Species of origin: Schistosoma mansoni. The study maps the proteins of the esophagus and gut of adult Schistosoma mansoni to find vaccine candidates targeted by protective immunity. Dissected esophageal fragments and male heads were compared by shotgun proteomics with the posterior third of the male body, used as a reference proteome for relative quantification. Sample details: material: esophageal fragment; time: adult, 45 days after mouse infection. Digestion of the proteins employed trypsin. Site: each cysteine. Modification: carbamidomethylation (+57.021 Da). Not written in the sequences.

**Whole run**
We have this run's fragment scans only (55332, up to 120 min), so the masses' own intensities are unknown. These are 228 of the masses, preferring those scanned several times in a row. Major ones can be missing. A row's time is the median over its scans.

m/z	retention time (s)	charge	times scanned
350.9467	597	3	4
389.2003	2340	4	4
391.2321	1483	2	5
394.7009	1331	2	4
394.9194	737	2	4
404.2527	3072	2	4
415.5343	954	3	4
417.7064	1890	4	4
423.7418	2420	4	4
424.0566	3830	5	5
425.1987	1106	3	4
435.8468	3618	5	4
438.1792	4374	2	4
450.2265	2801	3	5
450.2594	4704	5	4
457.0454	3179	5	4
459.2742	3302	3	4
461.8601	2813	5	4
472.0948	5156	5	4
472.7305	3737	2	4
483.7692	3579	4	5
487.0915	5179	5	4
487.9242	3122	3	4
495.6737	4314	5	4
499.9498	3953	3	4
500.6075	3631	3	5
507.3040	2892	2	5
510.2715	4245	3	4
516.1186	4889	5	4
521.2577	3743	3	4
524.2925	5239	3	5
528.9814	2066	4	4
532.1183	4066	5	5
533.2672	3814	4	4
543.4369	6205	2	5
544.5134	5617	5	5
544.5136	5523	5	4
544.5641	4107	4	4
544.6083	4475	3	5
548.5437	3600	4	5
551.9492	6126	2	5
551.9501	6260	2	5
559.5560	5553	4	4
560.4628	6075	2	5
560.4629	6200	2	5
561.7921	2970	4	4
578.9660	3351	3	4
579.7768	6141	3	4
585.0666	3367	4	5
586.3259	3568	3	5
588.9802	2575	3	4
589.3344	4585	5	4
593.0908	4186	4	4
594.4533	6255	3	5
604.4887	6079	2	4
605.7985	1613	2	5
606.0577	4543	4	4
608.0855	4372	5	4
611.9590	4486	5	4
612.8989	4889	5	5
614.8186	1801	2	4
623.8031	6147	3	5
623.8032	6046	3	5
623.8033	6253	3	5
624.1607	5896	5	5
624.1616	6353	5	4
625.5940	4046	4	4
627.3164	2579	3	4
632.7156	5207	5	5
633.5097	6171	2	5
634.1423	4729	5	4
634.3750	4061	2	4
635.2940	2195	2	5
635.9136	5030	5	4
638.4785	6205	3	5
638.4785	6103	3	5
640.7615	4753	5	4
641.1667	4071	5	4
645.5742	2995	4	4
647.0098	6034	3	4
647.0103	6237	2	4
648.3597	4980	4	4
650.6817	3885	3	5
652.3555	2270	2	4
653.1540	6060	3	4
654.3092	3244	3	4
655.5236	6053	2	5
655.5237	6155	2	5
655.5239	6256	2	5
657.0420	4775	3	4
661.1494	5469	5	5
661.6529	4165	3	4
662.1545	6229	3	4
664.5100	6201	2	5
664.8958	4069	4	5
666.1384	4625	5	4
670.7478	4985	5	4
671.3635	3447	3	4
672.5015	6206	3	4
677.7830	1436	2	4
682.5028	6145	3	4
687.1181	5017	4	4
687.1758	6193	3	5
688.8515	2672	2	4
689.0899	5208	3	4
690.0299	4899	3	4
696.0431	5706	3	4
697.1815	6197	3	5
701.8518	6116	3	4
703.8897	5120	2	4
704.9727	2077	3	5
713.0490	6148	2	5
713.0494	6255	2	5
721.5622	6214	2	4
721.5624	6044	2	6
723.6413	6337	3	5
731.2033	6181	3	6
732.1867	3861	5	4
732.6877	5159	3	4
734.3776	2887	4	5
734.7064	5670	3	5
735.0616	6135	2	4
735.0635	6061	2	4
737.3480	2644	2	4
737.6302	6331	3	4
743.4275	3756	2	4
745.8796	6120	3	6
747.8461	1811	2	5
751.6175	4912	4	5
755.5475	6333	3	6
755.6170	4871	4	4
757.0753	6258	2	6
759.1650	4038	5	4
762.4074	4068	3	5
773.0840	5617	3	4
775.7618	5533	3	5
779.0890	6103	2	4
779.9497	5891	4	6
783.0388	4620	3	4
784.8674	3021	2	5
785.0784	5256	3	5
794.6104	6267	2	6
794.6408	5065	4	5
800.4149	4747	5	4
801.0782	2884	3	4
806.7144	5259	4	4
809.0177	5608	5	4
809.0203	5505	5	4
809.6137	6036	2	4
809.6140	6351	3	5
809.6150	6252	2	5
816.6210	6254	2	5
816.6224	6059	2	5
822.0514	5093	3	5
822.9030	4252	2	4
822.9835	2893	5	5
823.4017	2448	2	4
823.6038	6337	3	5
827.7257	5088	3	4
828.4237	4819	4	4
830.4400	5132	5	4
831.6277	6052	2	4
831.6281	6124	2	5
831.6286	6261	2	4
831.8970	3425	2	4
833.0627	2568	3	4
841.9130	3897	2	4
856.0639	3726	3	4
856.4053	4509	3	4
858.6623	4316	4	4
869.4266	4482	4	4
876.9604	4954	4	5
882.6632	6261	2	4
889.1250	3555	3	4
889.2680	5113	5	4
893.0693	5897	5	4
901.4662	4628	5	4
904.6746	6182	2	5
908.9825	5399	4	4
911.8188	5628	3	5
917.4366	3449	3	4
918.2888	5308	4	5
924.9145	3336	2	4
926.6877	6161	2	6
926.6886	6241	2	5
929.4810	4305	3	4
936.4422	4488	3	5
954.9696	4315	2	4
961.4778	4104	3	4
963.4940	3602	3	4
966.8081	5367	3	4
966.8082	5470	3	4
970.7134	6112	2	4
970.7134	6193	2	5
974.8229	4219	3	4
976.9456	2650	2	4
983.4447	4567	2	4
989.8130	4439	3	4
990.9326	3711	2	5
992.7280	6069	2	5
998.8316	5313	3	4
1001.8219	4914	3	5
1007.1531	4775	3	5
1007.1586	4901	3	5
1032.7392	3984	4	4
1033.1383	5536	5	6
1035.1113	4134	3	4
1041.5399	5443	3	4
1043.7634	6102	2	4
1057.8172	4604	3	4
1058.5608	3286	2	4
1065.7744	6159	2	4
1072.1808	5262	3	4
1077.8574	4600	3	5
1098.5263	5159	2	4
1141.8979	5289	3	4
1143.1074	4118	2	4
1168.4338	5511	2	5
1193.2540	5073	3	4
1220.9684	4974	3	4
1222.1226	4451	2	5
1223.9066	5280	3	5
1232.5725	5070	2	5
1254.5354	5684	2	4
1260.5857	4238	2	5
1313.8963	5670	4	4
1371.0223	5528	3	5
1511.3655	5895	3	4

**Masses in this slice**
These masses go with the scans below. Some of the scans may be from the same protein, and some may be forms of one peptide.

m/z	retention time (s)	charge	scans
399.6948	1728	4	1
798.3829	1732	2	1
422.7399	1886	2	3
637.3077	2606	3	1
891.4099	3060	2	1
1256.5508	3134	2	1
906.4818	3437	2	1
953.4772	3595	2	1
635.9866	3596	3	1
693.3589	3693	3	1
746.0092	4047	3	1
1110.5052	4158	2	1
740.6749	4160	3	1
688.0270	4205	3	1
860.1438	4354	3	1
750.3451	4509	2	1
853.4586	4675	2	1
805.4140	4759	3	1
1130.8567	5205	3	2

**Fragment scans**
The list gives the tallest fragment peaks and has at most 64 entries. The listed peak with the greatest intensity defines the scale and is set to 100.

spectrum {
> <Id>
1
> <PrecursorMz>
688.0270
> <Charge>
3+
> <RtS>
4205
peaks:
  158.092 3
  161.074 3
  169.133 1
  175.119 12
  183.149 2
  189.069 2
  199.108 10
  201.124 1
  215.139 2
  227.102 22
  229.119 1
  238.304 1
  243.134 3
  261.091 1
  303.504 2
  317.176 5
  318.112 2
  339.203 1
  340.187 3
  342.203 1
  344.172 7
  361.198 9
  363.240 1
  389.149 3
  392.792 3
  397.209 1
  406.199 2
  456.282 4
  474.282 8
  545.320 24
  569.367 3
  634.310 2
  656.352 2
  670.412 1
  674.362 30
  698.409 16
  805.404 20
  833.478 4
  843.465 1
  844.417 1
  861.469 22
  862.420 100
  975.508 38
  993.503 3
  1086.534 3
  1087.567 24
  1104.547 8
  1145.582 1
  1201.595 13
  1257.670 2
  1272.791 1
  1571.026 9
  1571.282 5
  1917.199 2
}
Peptide: KVEVLEYPELGMEAIWR
Confidence in the match: firm, 99%
Competing matches: nothing close
Peak assignments:
y1-NH3	158.092
internal-GM-CO	161.074
y1	175.119
internal-GM	189.069
internal-PE-CO	199.108
internal-VE-CO	201.124
internal-LE-CO	215.139
internal-PE	227.102
internal-VE	229.119
internal-LE	243.134
internal-ME	261.091
internal-GME	318.112
b3-H2O	339.203
b3-NH3	340.187
internal-EVL	342.203
y2-NH3	344.172
y2	361.198
internal-GMEA	389.149
internal-PELG	397.209
internal-LEY	406.199
b4	456.282
y3	474.282
y4	545.320
b5	569.367
y5-H2O	656.352
a6	670.412
y5	674.362
b6	698.409
y6	805.404
a7	833.478
b7-H2O	843.465
y7-H2O	844.417
b7	861.469
y7	862.420
y8	975.508
y9-H2O	1086.534
b9	1087.567
y9	1104.547
y10	1201.595
b11	1257.670

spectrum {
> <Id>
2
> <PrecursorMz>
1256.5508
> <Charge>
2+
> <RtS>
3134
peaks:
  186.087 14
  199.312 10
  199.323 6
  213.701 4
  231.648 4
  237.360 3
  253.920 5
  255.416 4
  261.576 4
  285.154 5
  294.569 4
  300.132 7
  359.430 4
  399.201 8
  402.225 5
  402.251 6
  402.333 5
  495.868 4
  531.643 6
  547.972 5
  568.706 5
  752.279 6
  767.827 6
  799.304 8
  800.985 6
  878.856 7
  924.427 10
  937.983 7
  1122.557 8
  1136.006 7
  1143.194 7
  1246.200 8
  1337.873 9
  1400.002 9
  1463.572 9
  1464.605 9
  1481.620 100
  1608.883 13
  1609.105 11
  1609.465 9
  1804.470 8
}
Peptide: NANVACGMVLPGCQDTGTAVCMGK with an M+1 precursor
Confidence in the match: tentative, 60%
Competing matches: something else (tentative, 40%)
Peak assignments:
b2	186.087
internal-ANV	285.154
b3	300.132
b4	399.201
y9	924.427
y14-NH3	1464.605
y14	1481.620

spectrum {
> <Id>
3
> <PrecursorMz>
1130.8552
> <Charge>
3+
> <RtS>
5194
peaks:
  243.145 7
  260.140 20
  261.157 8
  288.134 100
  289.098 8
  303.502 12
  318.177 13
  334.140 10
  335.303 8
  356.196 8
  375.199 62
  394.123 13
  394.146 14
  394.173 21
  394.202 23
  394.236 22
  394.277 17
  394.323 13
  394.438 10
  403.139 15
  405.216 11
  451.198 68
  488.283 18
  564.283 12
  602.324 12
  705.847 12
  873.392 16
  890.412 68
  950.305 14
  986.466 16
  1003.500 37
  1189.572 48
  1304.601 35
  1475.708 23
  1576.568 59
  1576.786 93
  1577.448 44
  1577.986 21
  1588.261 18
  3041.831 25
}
Peptide: TWYIQGTCATNSSGLFEGLDWLCQNLGGKN
Confidence in the match: good, 90%
Competing matches: nothing close
Peak assignments:
y2-H2O	243.145
a2	260.140
y2	261.157
b2	288.134
internal-CQ	289.098
y3	318.177
internal-FEG	334.140
internal-QNL	356.196
y4	375.199
internal-CQN	403.139
internal-YIQ	405.216
b3	451.198
y5	488.283
b4	564.283
y6	602.324
y8-NH3	873.392
y8	890.412
y9-NH3	986.466
y9	1003.500
y10	1189.572
y11	1304.601

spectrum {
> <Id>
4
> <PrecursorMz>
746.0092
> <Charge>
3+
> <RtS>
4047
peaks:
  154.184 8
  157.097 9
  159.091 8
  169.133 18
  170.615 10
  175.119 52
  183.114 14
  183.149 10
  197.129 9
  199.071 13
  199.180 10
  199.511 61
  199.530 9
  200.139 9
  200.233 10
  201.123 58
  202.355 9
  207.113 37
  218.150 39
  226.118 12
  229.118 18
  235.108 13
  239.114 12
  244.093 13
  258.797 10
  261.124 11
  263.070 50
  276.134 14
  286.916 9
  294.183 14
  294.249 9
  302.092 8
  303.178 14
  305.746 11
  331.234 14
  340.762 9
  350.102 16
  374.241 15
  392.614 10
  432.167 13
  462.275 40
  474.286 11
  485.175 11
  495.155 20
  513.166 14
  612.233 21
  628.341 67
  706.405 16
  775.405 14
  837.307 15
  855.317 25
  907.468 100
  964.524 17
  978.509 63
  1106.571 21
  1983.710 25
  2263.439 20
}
Peptide: M(+15.99)DSYVDQFQQAGGSMIMLAK
Confidence in the match: firm, 99%
Competing matches: nothing close
Peak assignments:
b2-CH4SO	199.071
y2-H2O	200.139
y2-NH3	201.123
y2	218.150
internal-DQ	244.093
b2	263.070
internal-QF	276.134
y3	331.234
b3	350.102
y4	462.275
b4-H2O	495.155
b4	513.166
b5	612.233
y6	706.405
b7-H2O	837.307
b7	855.317
y9	907.468
y10	978.509
y11	1106.571

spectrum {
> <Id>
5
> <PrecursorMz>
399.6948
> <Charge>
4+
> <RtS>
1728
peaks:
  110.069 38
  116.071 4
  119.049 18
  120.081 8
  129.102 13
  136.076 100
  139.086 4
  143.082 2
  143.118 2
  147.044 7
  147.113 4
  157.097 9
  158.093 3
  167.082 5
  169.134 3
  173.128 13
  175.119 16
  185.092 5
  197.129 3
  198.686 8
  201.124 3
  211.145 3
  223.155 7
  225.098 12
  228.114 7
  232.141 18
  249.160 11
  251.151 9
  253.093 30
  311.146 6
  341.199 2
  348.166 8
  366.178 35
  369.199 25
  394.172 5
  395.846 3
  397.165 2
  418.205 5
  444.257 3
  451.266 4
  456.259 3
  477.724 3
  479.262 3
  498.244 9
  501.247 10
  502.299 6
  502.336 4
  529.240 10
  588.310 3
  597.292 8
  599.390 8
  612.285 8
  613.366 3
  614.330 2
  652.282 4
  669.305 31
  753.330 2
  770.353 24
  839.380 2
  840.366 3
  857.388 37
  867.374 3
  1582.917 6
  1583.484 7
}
Peptide: YLDHLPSTGNEHGR
Confidence in the match: firm, 99%
Competing matches: nothing close
Peak assignments:
Imm-Y	136.076
internal-PS-CO	157.097
y1-NH3	158.093
internal-PS-H2O	167.082
y1	175.119
internal-PS	185.092
internal-LP	211.145
internal-HL-CO	223.155
internal-DH-CO	225.098
y2	232.141
a2	249.160
internal-HL	251.151
internal-DH	253.093
internal-LDH	366.178
y3	369.199
y9 2+	477.724
internal-LDHL	479.262
y4	498.244
a4	501.247
b4	529.240
y5	612.285
y6-NH3	652.282
y6	669.305
y7-NH3	753.330
y7	770.353
y8-H2O	839.380
y8-NH3	840.366
y8	857.388

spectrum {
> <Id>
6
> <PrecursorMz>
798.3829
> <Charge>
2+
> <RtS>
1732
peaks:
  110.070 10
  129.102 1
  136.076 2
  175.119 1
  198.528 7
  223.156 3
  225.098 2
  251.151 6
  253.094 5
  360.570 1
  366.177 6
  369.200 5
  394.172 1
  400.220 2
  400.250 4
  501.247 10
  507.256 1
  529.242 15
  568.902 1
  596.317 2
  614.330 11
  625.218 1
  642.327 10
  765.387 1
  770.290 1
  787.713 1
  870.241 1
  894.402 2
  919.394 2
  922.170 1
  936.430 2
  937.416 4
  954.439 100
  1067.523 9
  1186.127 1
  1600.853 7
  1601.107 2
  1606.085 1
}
The same neutral mass as scan 5, at another charge and at about the same time. Recurring here: scan 5's b4, y1 and y3.
Peptide: YLDHLPSTGNEHGR
Confidence in the match: good, 90%
Competing matches: nothing close
Peak assignments:
Imm-H	110.070
Imm-Y	136.076
y1	175.119
internal-HL-CO	223.156
internal-DH-CO	225.098
internal-HL	251.151
internal-DH	253.094
internal-LDH	366.177
y3	369.200
a4	501.247
b4	529.242
a5	614.330
b5	642.327
y9-H2O	936.430
y9-NH3	937.416
y9	954.439
y10	1067.523

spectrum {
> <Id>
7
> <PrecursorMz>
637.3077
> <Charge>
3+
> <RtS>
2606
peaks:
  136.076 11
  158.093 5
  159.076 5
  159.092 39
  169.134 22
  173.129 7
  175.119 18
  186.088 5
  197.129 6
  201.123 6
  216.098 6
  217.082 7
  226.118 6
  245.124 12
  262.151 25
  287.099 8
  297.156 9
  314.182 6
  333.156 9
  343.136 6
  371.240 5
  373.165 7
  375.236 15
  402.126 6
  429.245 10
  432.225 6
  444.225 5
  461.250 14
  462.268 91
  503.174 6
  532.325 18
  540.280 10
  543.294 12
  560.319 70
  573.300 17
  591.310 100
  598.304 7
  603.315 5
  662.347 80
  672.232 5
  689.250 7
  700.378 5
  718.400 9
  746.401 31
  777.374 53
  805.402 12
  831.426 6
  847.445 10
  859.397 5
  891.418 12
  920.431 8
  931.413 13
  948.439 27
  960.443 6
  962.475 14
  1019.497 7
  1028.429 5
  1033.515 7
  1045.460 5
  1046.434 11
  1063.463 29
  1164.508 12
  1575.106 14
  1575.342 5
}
Peptide: KGQFVWTDGNDAESISR
Confidence in the match: firm, 99%
Competing matches: nothing close
Peak assignments:
y1-NH3	158.093
Imm-W	159.092
internal-SI-CO	173.129
y1	175.119
internal-GQ	186.088
internal-SI	201.123
internal-TD	217.082
y2-NH3	245.124
y2	262.151
internal-DGN	287.099
b3-NH3	297.156
b3	314.182
internal-GQF	333.156
y3	375.236
internal-DGND	402.126
internal-GQFV	432.225
b4-NH3	444.225
b4	461.250
y4	462.268
a5	532.325
b5-NH3	543.294
b5	560.319
y5-H2O	573.300
y5	591.310
y6	662.347
a6	718.400
b6	746.401
y7	777.374
b7	847.445
b16-H2O 2+	859.397
y8	891.418
y9-NH3	931.413
y9	948.439
b8	962.475
b9	1019.497
y10-H2O	1045.460
y10-NH3	1046.434
y10	1063.463
y11	1164.508

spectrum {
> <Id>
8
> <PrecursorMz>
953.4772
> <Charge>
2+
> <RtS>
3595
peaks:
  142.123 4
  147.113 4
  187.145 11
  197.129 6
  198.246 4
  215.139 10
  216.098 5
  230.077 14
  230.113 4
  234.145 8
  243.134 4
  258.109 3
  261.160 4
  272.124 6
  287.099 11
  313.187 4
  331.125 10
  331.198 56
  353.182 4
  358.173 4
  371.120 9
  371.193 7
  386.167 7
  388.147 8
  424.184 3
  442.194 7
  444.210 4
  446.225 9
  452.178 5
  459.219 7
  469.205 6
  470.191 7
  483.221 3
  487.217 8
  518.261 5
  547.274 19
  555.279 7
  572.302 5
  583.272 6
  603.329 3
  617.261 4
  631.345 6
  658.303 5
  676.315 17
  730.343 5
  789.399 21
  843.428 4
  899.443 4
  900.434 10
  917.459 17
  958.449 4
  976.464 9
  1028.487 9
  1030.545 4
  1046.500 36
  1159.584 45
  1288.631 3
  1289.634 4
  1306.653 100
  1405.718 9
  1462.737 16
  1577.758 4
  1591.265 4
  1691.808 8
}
Peptide: ITNDGVFLEQLETDPSK
Confidence in the match: firm, 99%
Competing matches: nothing close
Peak assignments:
y1	147.113
a2	187.145
b2-H2O	197.129
b2	215.139
internal-TN	216.098
internal-ND	230.077
internal-EQ-CO	230.113
y2	234.145
internal-LE	243.134
internal-EQ	258.109
internal-FL	261.160
internal-DGV	272.124
internal-NDG	287.099
y3-H2O	313.187
internal-TND	331.125
y3	331.198
internal-LEQ-H2O	353.182
internal-LEQ	371.193
internal-NDGV	386.167
internal-TNDG	388.147
b4	444.210
y4	446.225
b5-H2O	483.221
internal-FLEQ	518.261
y5	547.274
b6-NH3	583.272
y6-H2O	658.303
y6	676.315
b7-NH3	730.343
y7	789.399
b8-NH3	843.428
y8-H2O	899.443
y8-NH3	900.434
y8	917.459
y9-H2O	1028.487
y9	1046.500
y10	1159.584
y11-H2O	1288.631
y11-NH3	1289.634
y11	1306.653
y12	1405.718
y13	1462.737
y14	1577.758
y15	1691.808

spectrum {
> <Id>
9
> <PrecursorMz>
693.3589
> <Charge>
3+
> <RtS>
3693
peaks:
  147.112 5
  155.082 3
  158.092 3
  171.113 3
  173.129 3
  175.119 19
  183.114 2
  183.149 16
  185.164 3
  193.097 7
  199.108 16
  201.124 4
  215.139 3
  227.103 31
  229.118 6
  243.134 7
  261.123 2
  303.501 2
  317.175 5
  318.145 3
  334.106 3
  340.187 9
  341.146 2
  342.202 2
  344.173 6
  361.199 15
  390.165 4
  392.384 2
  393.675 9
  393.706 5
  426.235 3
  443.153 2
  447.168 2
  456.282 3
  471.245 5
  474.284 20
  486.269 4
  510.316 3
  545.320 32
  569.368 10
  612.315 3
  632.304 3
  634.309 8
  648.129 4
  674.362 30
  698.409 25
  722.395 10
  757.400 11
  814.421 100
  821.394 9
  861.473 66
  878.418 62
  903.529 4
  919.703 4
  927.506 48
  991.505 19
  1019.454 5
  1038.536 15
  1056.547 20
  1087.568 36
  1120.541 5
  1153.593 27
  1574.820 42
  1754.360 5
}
Relative to scan 1, the neutral mass is about 16.00 Da heavier. Shared peaks include that scan's b6, b7, b9, y1, y2, y3, y4 and y5. Moved by the same mass: scan 1's y6 to 821.394, y7 to 878.418, y8 to 991.505, y9 to 1120.541.
Peptide: KVEVLEYPELGM(+15.99)EAIWR
Confidence in the match: firm, 99%
Competing matches: nothing close
Peak assignments:
y1-NH3	158.092
internal-LG	171.113
y1	175.119
internal-PE-CO	199.108
internal-VE-CO	201.124
internal-LE-CO	215.139
internal-PE	227.103
internal-VE	229.118
internal-LE	243.134
internal-YP	261.123
internal-GM(+15.99)E	334.106
b3-NH3	340.187
internal-EVL	342.202
y2-NH3	344.173
y2	361.199
internal-EYP	390.165
b4	456.282
internal-EVLE	471.245
y3	474.284
y4	545.320
b5	569.368
y5	674.362
b6	698.409
y6-CH4SO	757.400
y7-CH4SO	814.421
y6	821.394
b7	861.473
y7	878.418
y8-CH4SO	927.506
y8	991.505
y9-CH4SO	1056.547
b9	1087.568
y9	1120.541

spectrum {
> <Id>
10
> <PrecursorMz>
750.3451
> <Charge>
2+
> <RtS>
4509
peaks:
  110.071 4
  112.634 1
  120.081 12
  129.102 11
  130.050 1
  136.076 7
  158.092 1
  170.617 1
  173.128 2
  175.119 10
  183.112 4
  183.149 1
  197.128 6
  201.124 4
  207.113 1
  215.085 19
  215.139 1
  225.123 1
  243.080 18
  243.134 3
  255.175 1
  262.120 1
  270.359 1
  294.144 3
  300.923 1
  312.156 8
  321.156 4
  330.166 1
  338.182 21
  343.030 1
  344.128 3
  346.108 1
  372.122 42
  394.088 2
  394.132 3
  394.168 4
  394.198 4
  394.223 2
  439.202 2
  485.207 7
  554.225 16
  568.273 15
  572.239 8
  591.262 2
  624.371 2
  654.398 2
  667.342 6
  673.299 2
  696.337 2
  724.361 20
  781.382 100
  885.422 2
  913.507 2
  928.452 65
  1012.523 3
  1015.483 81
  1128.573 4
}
Peptide: no reliable match

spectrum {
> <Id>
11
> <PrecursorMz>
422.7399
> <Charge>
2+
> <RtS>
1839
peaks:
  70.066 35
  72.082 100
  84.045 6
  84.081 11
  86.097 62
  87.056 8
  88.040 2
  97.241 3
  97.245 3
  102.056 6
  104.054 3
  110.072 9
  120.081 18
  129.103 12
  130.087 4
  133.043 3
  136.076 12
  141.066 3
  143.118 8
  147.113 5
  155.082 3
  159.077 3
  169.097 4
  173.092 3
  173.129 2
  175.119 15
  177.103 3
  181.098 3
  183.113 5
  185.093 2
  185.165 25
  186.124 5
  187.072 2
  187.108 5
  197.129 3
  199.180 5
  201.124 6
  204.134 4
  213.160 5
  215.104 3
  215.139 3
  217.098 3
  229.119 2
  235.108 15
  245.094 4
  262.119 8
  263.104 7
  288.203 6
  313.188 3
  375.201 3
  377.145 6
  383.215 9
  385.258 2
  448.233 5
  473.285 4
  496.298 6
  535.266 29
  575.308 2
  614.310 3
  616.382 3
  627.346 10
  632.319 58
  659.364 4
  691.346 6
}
Peptide: VLPSCIR
Confidence in the match: firm, 98%
Competing matches: nothing close
Peak assignments:
Imm-P	70.066
Imm-V	72.082
Imm-L/I	86.097
Imm-C(cam)	133.043
y1	175.119
internal-PS	185.093
a2	185.165
b2	213.160
y2	288.203
y3	448.233
y4	535.266
y5-H2O	614.310
y5	632.319

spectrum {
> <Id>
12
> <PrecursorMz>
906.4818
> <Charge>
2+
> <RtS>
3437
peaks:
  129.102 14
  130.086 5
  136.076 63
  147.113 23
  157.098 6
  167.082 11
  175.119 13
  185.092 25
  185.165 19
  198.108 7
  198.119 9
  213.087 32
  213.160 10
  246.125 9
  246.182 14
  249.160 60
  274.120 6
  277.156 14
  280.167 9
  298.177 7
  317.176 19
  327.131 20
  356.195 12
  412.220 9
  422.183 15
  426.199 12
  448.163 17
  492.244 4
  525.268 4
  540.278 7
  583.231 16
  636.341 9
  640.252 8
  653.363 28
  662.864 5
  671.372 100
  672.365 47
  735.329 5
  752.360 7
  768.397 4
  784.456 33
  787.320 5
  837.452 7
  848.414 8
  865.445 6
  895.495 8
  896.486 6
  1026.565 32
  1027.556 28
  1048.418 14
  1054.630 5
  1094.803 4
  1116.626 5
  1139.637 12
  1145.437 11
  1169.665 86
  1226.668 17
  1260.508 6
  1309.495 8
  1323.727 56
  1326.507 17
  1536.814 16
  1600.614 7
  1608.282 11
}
Peptide: YLPDPSLNQLPNDVVK
Confidence in the match: firm, 99%
Competing matches: nothing close
Peak assignments:
y1-H2O	129.102
y1-NH3	130.086
Imm-Y	136.076
y1	147.113
internal-PS-CO	157.098
internal-PS-H2O	167.082
internal-PS	185.092
internal-PD	213.087
y2	246.182
a2	249.160
b2	277.156
internal-PSL-H2O	280.167
internal-PSL	298.177
internal-PND	327.131
b3-H2O	356.195
internal-PSLN	412.220
internal-PNDV	426.199
internal-PNDVV	525.268
internal-PSLNQ	540.278
y6-H2O	653.363
y6	671.372
y14 2+	768.397
y7	784.456
y8-NH3	895.495
y9	1026.565
y10	1139.637
y11	1226.668
y12	1323.727

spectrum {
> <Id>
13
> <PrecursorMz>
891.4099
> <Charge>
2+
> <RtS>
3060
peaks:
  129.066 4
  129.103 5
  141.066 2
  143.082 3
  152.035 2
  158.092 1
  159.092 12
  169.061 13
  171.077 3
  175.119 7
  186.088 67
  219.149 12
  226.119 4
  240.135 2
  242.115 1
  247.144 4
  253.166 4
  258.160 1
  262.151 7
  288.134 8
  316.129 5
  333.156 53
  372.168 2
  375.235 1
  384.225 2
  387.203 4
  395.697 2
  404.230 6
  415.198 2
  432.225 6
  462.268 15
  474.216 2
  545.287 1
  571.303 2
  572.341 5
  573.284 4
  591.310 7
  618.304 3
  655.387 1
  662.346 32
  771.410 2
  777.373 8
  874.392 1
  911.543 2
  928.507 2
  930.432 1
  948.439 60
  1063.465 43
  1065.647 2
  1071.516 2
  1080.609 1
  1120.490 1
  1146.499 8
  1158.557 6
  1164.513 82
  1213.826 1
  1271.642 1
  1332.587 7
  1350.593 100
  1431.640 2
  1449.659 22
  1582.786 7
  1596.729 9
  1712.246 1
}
Compared with scan 7, this peptide measures about 128.10 Da lighter. Recurring here: that scan's y3, y4, y5, y6, y7, y9, y10 and y11. Moved by the same mass: scan 7's b3 to 186.088 (b2 here), b4 to 333.156 (b3 here), b5 to 432.225 (b4 here), b6 to 618.304 (b5 here).
Peptide: GQFVWTDGNDAESISR
Confidence in the match: firm, 99%
Competing matches: nothing close
Peak assignments:
a2	158.092
Imm-W	159.092
b2-NH3	169.061
y1	175.119
b2	186.088
internal-FV-CO	219.149
internal-FV	247.144
y2	262.151
internal-WT	288.134
b3-NH3	316.129
b3	333.156
y3	375.235
internal-VWT	387.203
a4	404.230
b4-NH3	415.198
b4	432.225
y4	462.268
y5	591.310
b5	618.304
y6	662.346
y7	777.373
y8-NH3	874.392
y9-H2O	930.432
y9	948.439
y10	1063.465
y11-H2O	1146.499
y11	1164.513
y12-H2O	1332.587
y12	1350.593
y13-H2O	1431.640
y13	1449.659
y14	1596.729

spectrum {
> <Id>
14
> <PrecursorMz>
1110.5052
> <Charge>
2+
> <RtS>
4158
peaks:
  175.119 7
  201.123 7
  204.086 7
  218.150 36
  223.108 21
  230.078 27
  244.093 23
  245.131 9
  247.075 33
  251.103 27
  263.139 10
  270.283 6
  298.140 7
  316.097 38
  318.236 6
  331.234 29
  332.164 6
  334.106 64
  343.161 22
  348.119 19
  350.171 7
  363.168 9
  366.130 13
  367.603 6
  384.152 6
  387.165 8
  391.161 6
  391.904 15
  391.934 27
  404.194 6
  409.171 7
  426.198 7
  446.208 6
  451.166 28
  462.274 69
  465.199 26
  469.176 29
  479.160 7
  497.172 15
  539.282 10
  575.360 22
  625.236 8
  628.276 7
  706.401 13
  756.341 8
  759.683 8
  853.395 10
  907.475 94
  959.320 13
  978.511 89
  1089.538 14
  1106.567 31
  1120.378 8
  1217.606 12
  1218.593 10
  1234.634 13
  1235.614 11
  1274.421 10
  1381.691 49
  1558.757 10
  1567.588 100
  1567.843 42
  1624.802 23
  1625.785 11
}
Against scan 4, this peptide measures about 16.01 Da lighter. Shared peaks include that scan's y2, y3, y4, y6, y9, y10 and y11.
Peptide: MDSYVDQFQQAGGSMIMLAK
Confidence in the match: good, 90%
Competing matches: nothing close
Peak assignments:
y2-NH3	201.123
y2	218.150
internal-SY-CO	223.108
internal-DQ	244.093
internal-MI	245.131
b2	247.075
internal-SY	251.103
internal-YV	263.139
b3-H2O	316.097
y3	331.234
internal-SMI	332.164
b3	334.106
internal-VDQ	343.161
internal-DSY-H2O	348.119
internal-SYV	350.171
internal-DSY	366.130
internal-DQF	391.161
internal-QFQ	404.194
y4	462.274
internal-DSYV	465.199
a4	469.176
b4-H2O	479.160
b4	497.172
y5	575.360
y6	706.401
y9	907.475
y10	978.511
y11-NH3	1089.538
y11	1106.567
y12-NH3	1217.606
y12	1234.634
y13	1381.691
y15	1624.802

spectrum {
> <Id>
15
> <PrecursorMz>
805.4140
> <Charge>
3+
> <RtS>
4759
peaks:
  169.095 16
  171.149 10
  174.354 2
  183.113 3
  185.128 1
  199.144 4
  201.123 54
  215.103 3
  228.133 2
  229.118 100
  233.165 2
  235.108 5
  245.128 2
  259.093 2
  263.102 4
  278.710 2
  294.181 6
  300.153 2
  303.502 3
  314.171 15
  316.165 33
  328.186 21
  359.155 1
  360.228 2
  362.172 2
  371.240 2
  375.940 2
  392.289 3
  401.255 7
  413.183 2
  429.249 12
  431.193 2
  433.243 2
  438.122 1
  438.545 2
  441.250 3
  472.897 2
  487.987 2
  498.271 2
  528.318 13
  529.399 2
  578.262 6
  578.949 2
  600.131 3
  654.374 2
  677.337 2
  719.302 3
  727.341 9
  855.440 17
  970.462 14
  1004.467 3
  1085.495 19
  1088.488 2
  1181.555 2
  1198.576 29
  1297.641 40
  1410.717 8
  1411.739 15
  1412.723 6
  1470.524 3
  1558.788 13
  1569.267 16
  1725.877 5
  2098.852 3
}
Peptide: VEVVDFPAFIVIDDKGNDFFK
Confidence in the match: firm, 99%
Competing matches: nothing close
Peak assignments:
internal-PA	169.095
internal-VV-CO	171.149
internal-VV	199.144
a2	201.123
internal-VD	215.103
b2	229.118
internal-DF-CO	235.108
internal-FP	245.128
internal-DF	263.102
y2	294.181
internal-VVD	314.171
internal-FPA	316.165
b3	328.186
internal-DDK	359.155
internal-FIV	360.228
internal-VDF	362.172
internal-PAFI	429.249
internal-DFPA	431.193
y3	441.250
internal-PAFIV	528.318
y6	727.341
y7	855.440
y8	970.462
y9	1085.495
y10-NH3	1181.555
y10	1198.576
y11	1297.641
y12	1410.717
y15	1725.877

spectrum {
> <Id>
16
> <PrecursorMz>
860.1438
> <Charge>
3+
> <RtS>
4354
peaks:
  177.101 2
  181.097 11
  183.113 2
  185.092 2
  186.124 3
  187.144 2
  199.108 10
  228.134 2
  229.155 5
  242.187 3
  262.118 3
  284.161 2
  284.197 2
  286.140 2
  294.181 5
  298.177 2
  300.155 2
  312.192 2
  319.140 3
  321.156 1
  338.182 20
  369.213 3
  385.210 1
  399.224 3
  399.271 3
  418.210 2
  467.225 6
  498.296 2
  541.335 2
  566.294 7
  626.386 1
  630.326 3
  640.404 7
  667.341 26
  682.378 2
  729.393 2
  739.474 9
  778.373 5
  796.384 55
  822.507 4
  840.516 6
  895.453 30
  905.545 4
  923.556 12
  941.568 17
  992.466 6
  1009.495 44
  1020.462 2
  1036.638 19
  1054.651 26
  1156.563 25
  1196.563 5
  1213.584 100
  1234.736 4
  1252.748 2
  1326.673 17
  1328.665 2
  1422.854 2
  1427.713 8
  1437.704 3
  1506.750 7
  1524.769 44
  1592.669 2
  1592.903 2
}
Peptide: LKLGEVVTTIPTIGFNVETVEYR
Confidence in the match: firm, 99%
Competing matches: nothing close
Peak assignments:
internal-PT-H2O	181.097
internal-PT	199.108
b2	242.187
internal-FN	262.118
internal-GEV	286.140
internal-LGE	300.155
b6-NH3 2+	312.192
internal-GFN	319.140
y2-NH3	321.156
y2	338.182
internal-PTIG	369.213
internal-GEVV	385.210
internal-LGEV	399.224
internal-GFNV	418.210
y3	467.225
b5	541.335
y4	566.294
internal-PTIGFN	630.326
b6	640.404
y5	667.341
b7	739.474
y6-H2O	778.373
y6	796.384
b8-H2O	822.507
b8	840.516
y7	895.453
b9-H2O	923.556
b9	941.568
y8-NH3	992.466
y8	1009.495
b10-H2O	1036.638
b10	1054.651
y9	1156.563
y10-NH3	1196.563
y10	1213.584
b12-H2O	1234.736
b12	1252.748
y11	1326.673
b14	1422.854
y12	1427.713
y13-H2O	1506.750
y13	1524.769

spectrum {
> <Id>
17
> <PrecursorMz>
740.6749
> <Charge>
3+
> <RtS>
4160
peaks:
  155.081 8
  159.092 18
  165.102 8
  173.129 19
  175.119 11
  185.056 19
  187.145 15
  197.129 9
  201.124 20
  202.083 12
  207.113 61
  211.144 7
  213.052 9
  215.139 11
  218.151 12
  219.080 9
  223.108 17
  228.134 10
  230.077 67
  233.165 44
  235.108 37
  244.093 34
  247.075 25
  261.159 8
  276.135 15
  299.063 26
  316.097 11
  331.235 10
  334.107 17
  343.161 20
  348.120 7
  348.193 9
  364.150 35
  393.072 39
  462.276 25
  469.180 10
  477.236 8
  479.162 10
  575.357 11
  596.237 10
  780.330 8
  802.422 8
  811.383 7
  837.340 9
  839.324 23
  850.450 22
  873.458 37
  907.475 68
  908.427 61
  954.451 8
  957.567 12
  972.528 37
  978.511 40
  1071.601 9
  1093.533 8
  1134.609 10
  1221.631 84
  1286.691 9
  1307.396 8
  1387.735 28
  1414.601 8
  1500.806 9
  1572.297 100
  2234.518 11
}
Same neutral mass as scan 14, at another charge and at about the same time. Shared peaks include that scan's b2, b3, y2, y3, y4, y5, y9 and y10.
Peptide: MDSYVDQFQQAGGSMIMLAK
Confidence in the match: firm, 99%
Competing matches: nothing close
Peak assignments:
y2-NH3	201.124
internal-GGS	202.083
y2	218.151
a2	219.080
b2	247.075
b3-H2O	316.097
y3	331.235
b3	334.107
internal-VDQ	343.161
y4	462.276
b4-H2O	479.162
y5	575.357
b5	596.237
b7	839.324
y8	850.450
y9	907.475
y10	978.511

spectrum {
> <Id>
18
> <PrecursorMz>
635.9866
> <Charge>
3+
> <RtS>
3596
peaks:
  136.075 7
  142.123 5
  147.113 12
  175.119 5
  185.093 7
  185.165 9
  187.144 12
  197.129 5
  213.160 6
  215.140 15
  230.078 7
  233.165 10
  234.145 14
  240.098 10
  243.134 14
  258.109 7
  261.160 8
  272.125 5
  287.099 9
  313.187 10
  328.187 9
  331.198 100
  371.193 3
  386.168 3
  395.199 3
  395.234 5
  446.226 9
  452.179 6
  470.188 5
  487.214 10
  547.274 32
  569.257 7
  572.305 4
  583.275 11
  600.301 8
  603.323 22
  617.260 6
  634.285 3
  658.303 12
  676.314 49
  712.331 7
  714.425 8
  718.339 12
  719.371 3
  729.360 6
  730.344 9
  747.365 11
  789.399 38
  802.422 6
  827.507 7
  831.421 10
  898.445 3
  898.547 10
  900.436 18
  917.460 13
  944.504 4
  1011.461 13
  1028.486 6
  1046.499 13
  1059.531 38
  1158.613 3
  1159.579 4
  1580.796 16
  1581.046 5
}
Same neutral mass as scan 8, at another charge and at about the same time. The peaks in common include that scan's y3, y4, y5, y6, y7, y8, y9 and y10.
Peptide: ITNDGVFLEQLETDPSK
Confidence in the match: firm, 99%
Competing matches: nothing close
Peak assignments:
y1	147.113
internal-PS	185.093
a2	187.144
b2-H2O	197.129
b2	215.140
internal-ND	230.078
internal-FL-CO	233.165
y2	234.145
internal-EQ-H2O	240.098
internal-LE	243.134
internal-EQ	258.109
internal-FL	261.160
internal-DGV	272.125
internal-NDG	287.099
y3-H2O	313.187
y3	331.198
internal-LEQ	371.193
internal-NDGV	386.168
y7 2+	395.199
y4	446.226
y5	547.274
a6	572.305
b6-NH3	583.275
b6	600.301
y6-H2O	658.303
y6	676.314
a7	719.371
b7-H2O	729.360
b7-NH3	730.344
b7	747.365
y7	789.399
y8-NH3	900.436
y8	917.460
y9-H2O	1028.486
y9	1046.499
y10	1159.579
Looks chimeric with: LVDLLDEGLER, charge 2, m/z 636.35; its peaks: y1 175.119, b2 213.160, b3 328.187, y6 718.339, y7 831.421, y8 944.504, y9 1059.531

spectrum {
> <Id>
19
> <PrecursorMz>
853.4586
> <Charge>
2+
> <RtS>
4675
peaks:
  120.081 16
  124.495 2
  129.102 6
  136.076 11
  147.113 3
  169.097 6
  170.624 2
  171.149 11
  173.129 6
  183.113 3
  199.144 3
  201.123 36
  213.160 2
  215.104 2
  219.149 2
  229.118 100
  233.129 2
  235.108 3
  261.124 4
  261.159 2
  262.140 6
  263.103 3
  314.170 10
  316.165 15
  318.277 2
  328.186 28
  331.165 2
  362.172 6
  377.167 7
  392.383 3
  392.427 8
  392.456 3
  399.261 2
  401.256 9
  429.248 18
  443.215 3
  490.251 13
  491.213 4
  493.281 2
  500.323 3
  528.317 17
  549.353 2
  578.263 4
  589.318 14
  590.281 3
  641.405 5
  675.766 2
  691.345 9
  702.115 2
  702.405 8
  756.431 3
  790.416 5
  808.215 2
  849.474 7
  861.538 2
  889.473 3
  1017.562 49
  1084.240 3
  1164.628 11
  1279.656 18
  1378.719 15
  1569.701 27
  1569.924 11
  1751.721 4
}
Compared with scan 15, this peptide measures about 708.32 Da lighter. Recurring here: that scan's b2 and b3. Shifted by that mass: scan 15's y8 to 262.140 (y2 here), y9 to 377.167 (y3 here), y10 to 490.251 (y4 here), y11 to 589.318 (y5 here), y12 to 702.405 (y6 here).
Peptide: VEVVDFPAFIVIDDK
Confidence in the match: firm, 99%
Competing matches: nothing close
Peak assignments:
Imm-F	120.081
y1-H2O	129.102
y1	147.113
internal-PA	169.097
internal-VV-CO	171.149
internal-VV	199.144
a2	201.123
internal-IV	213.160
internal-VD	215.104
b2	229.118
internal-DF-CO	235.108
internal-FI	261.159
y2	262.140
internal-DF	263.103
internal-VVD	314.170
internal-FPA	316.165
b3	328.186
internal-VDF	362.172
y3	377.167
internal-PAFI	429.248
internal-EVVD	443.215
y4	490.251
internal-PAFIV	528.317
y5	589.318
internal-PAFIVI	641.405
y6	702.405
y7	849.474
y9	1017.562
y10	1164.628
y11	1279.656
y12	1378.719

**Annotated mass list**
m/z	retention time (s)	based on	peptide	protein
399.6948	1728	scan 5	YLDHLPSTGNEHGR	fumarate hydratase (G4VB23)
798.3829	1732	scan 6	YLDHLPSTGNEHGR	fumarate hydratase (G4VB23)
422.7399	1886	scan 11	VLPSCIR	Nicotinamide phosphoribosyltransferase (G4VE80)
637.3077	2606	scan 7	KGQFVWTDGNDAESISR	fumarate hydratase (G4VB23)
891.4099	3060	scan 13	GQFVWTDGNDAESISR	fumarate hydratase (G4VB23)
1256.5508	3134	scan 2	NANVACGMVLPGCQDTGTAVCMGK with an M+1 precursor (uncertain)	fumarate hydratase (G4VB23), if the peptide is right
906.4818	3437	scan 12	YLPDPSLNQLPNDVVK	fumarate hydratase (G4VB23)
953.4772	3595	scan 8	ITNDGVFLEQLETDPSK	fumarate hydratase (G4VB23)
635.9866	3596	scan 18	ITNDGVFLEQLETDPSK	fumarate hydratase (G4VB23)
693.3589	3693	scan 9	KVEVLEYPELGM(+15.99)EAIWR	fumarate hydratase (G4VB23)
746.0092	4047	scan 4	M(+15.99)DSYVDQFQQAGGSMIMLAK	fumarate hydratase (G4VB23)
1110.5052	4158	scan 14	MDSYVDQFQQAGGSMIMLAK	fumarate hydratase (G4VB23)
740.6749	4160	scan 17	MDSYVDQFQQAGGSMIMLAK	fumarate hydratase (G4VB23)
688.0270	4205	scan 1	KVEVLEYPELGMEAIWR	fumarate hydratase (G4VB23)
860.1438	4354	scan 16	LKLGEVVTTIPTIGFNVETVEYR	ADP-ribosylation factor (A0A3Q0KE19)
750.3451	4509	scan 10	unlabelled	-
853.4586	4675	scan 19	VEVVDFPAFIVIDDK	fumarate hydratase (G4VB23)
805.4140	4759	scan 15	VEVVDFPAFIVIDDKGNDFFK	fumarate hydratase (G4VB23)
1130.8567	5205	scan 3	TWYIQGTCATNSSGLFEGLDWLCQNLGGKN	ADP-ribosylation factor (A0A3Q0KE19)

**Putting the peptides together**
- Scans 1, 4, 5, 6, 7, 8, 9, 12, 13, 14, 15, 17, 18 and 19: 9 peptides of fumarate hydratase (G4VB23). These scans cover residues 146-162, 281-294, 357-389, 473-492 and 528-565 of its 570 residues. Scan 2 may belong here too.
- Scans 3 and 16: 2 peptides of ADP-ribosylation factor (A0A3Q0KE19). These scans cover residues 37-59 and 152-181 of its 181 residues.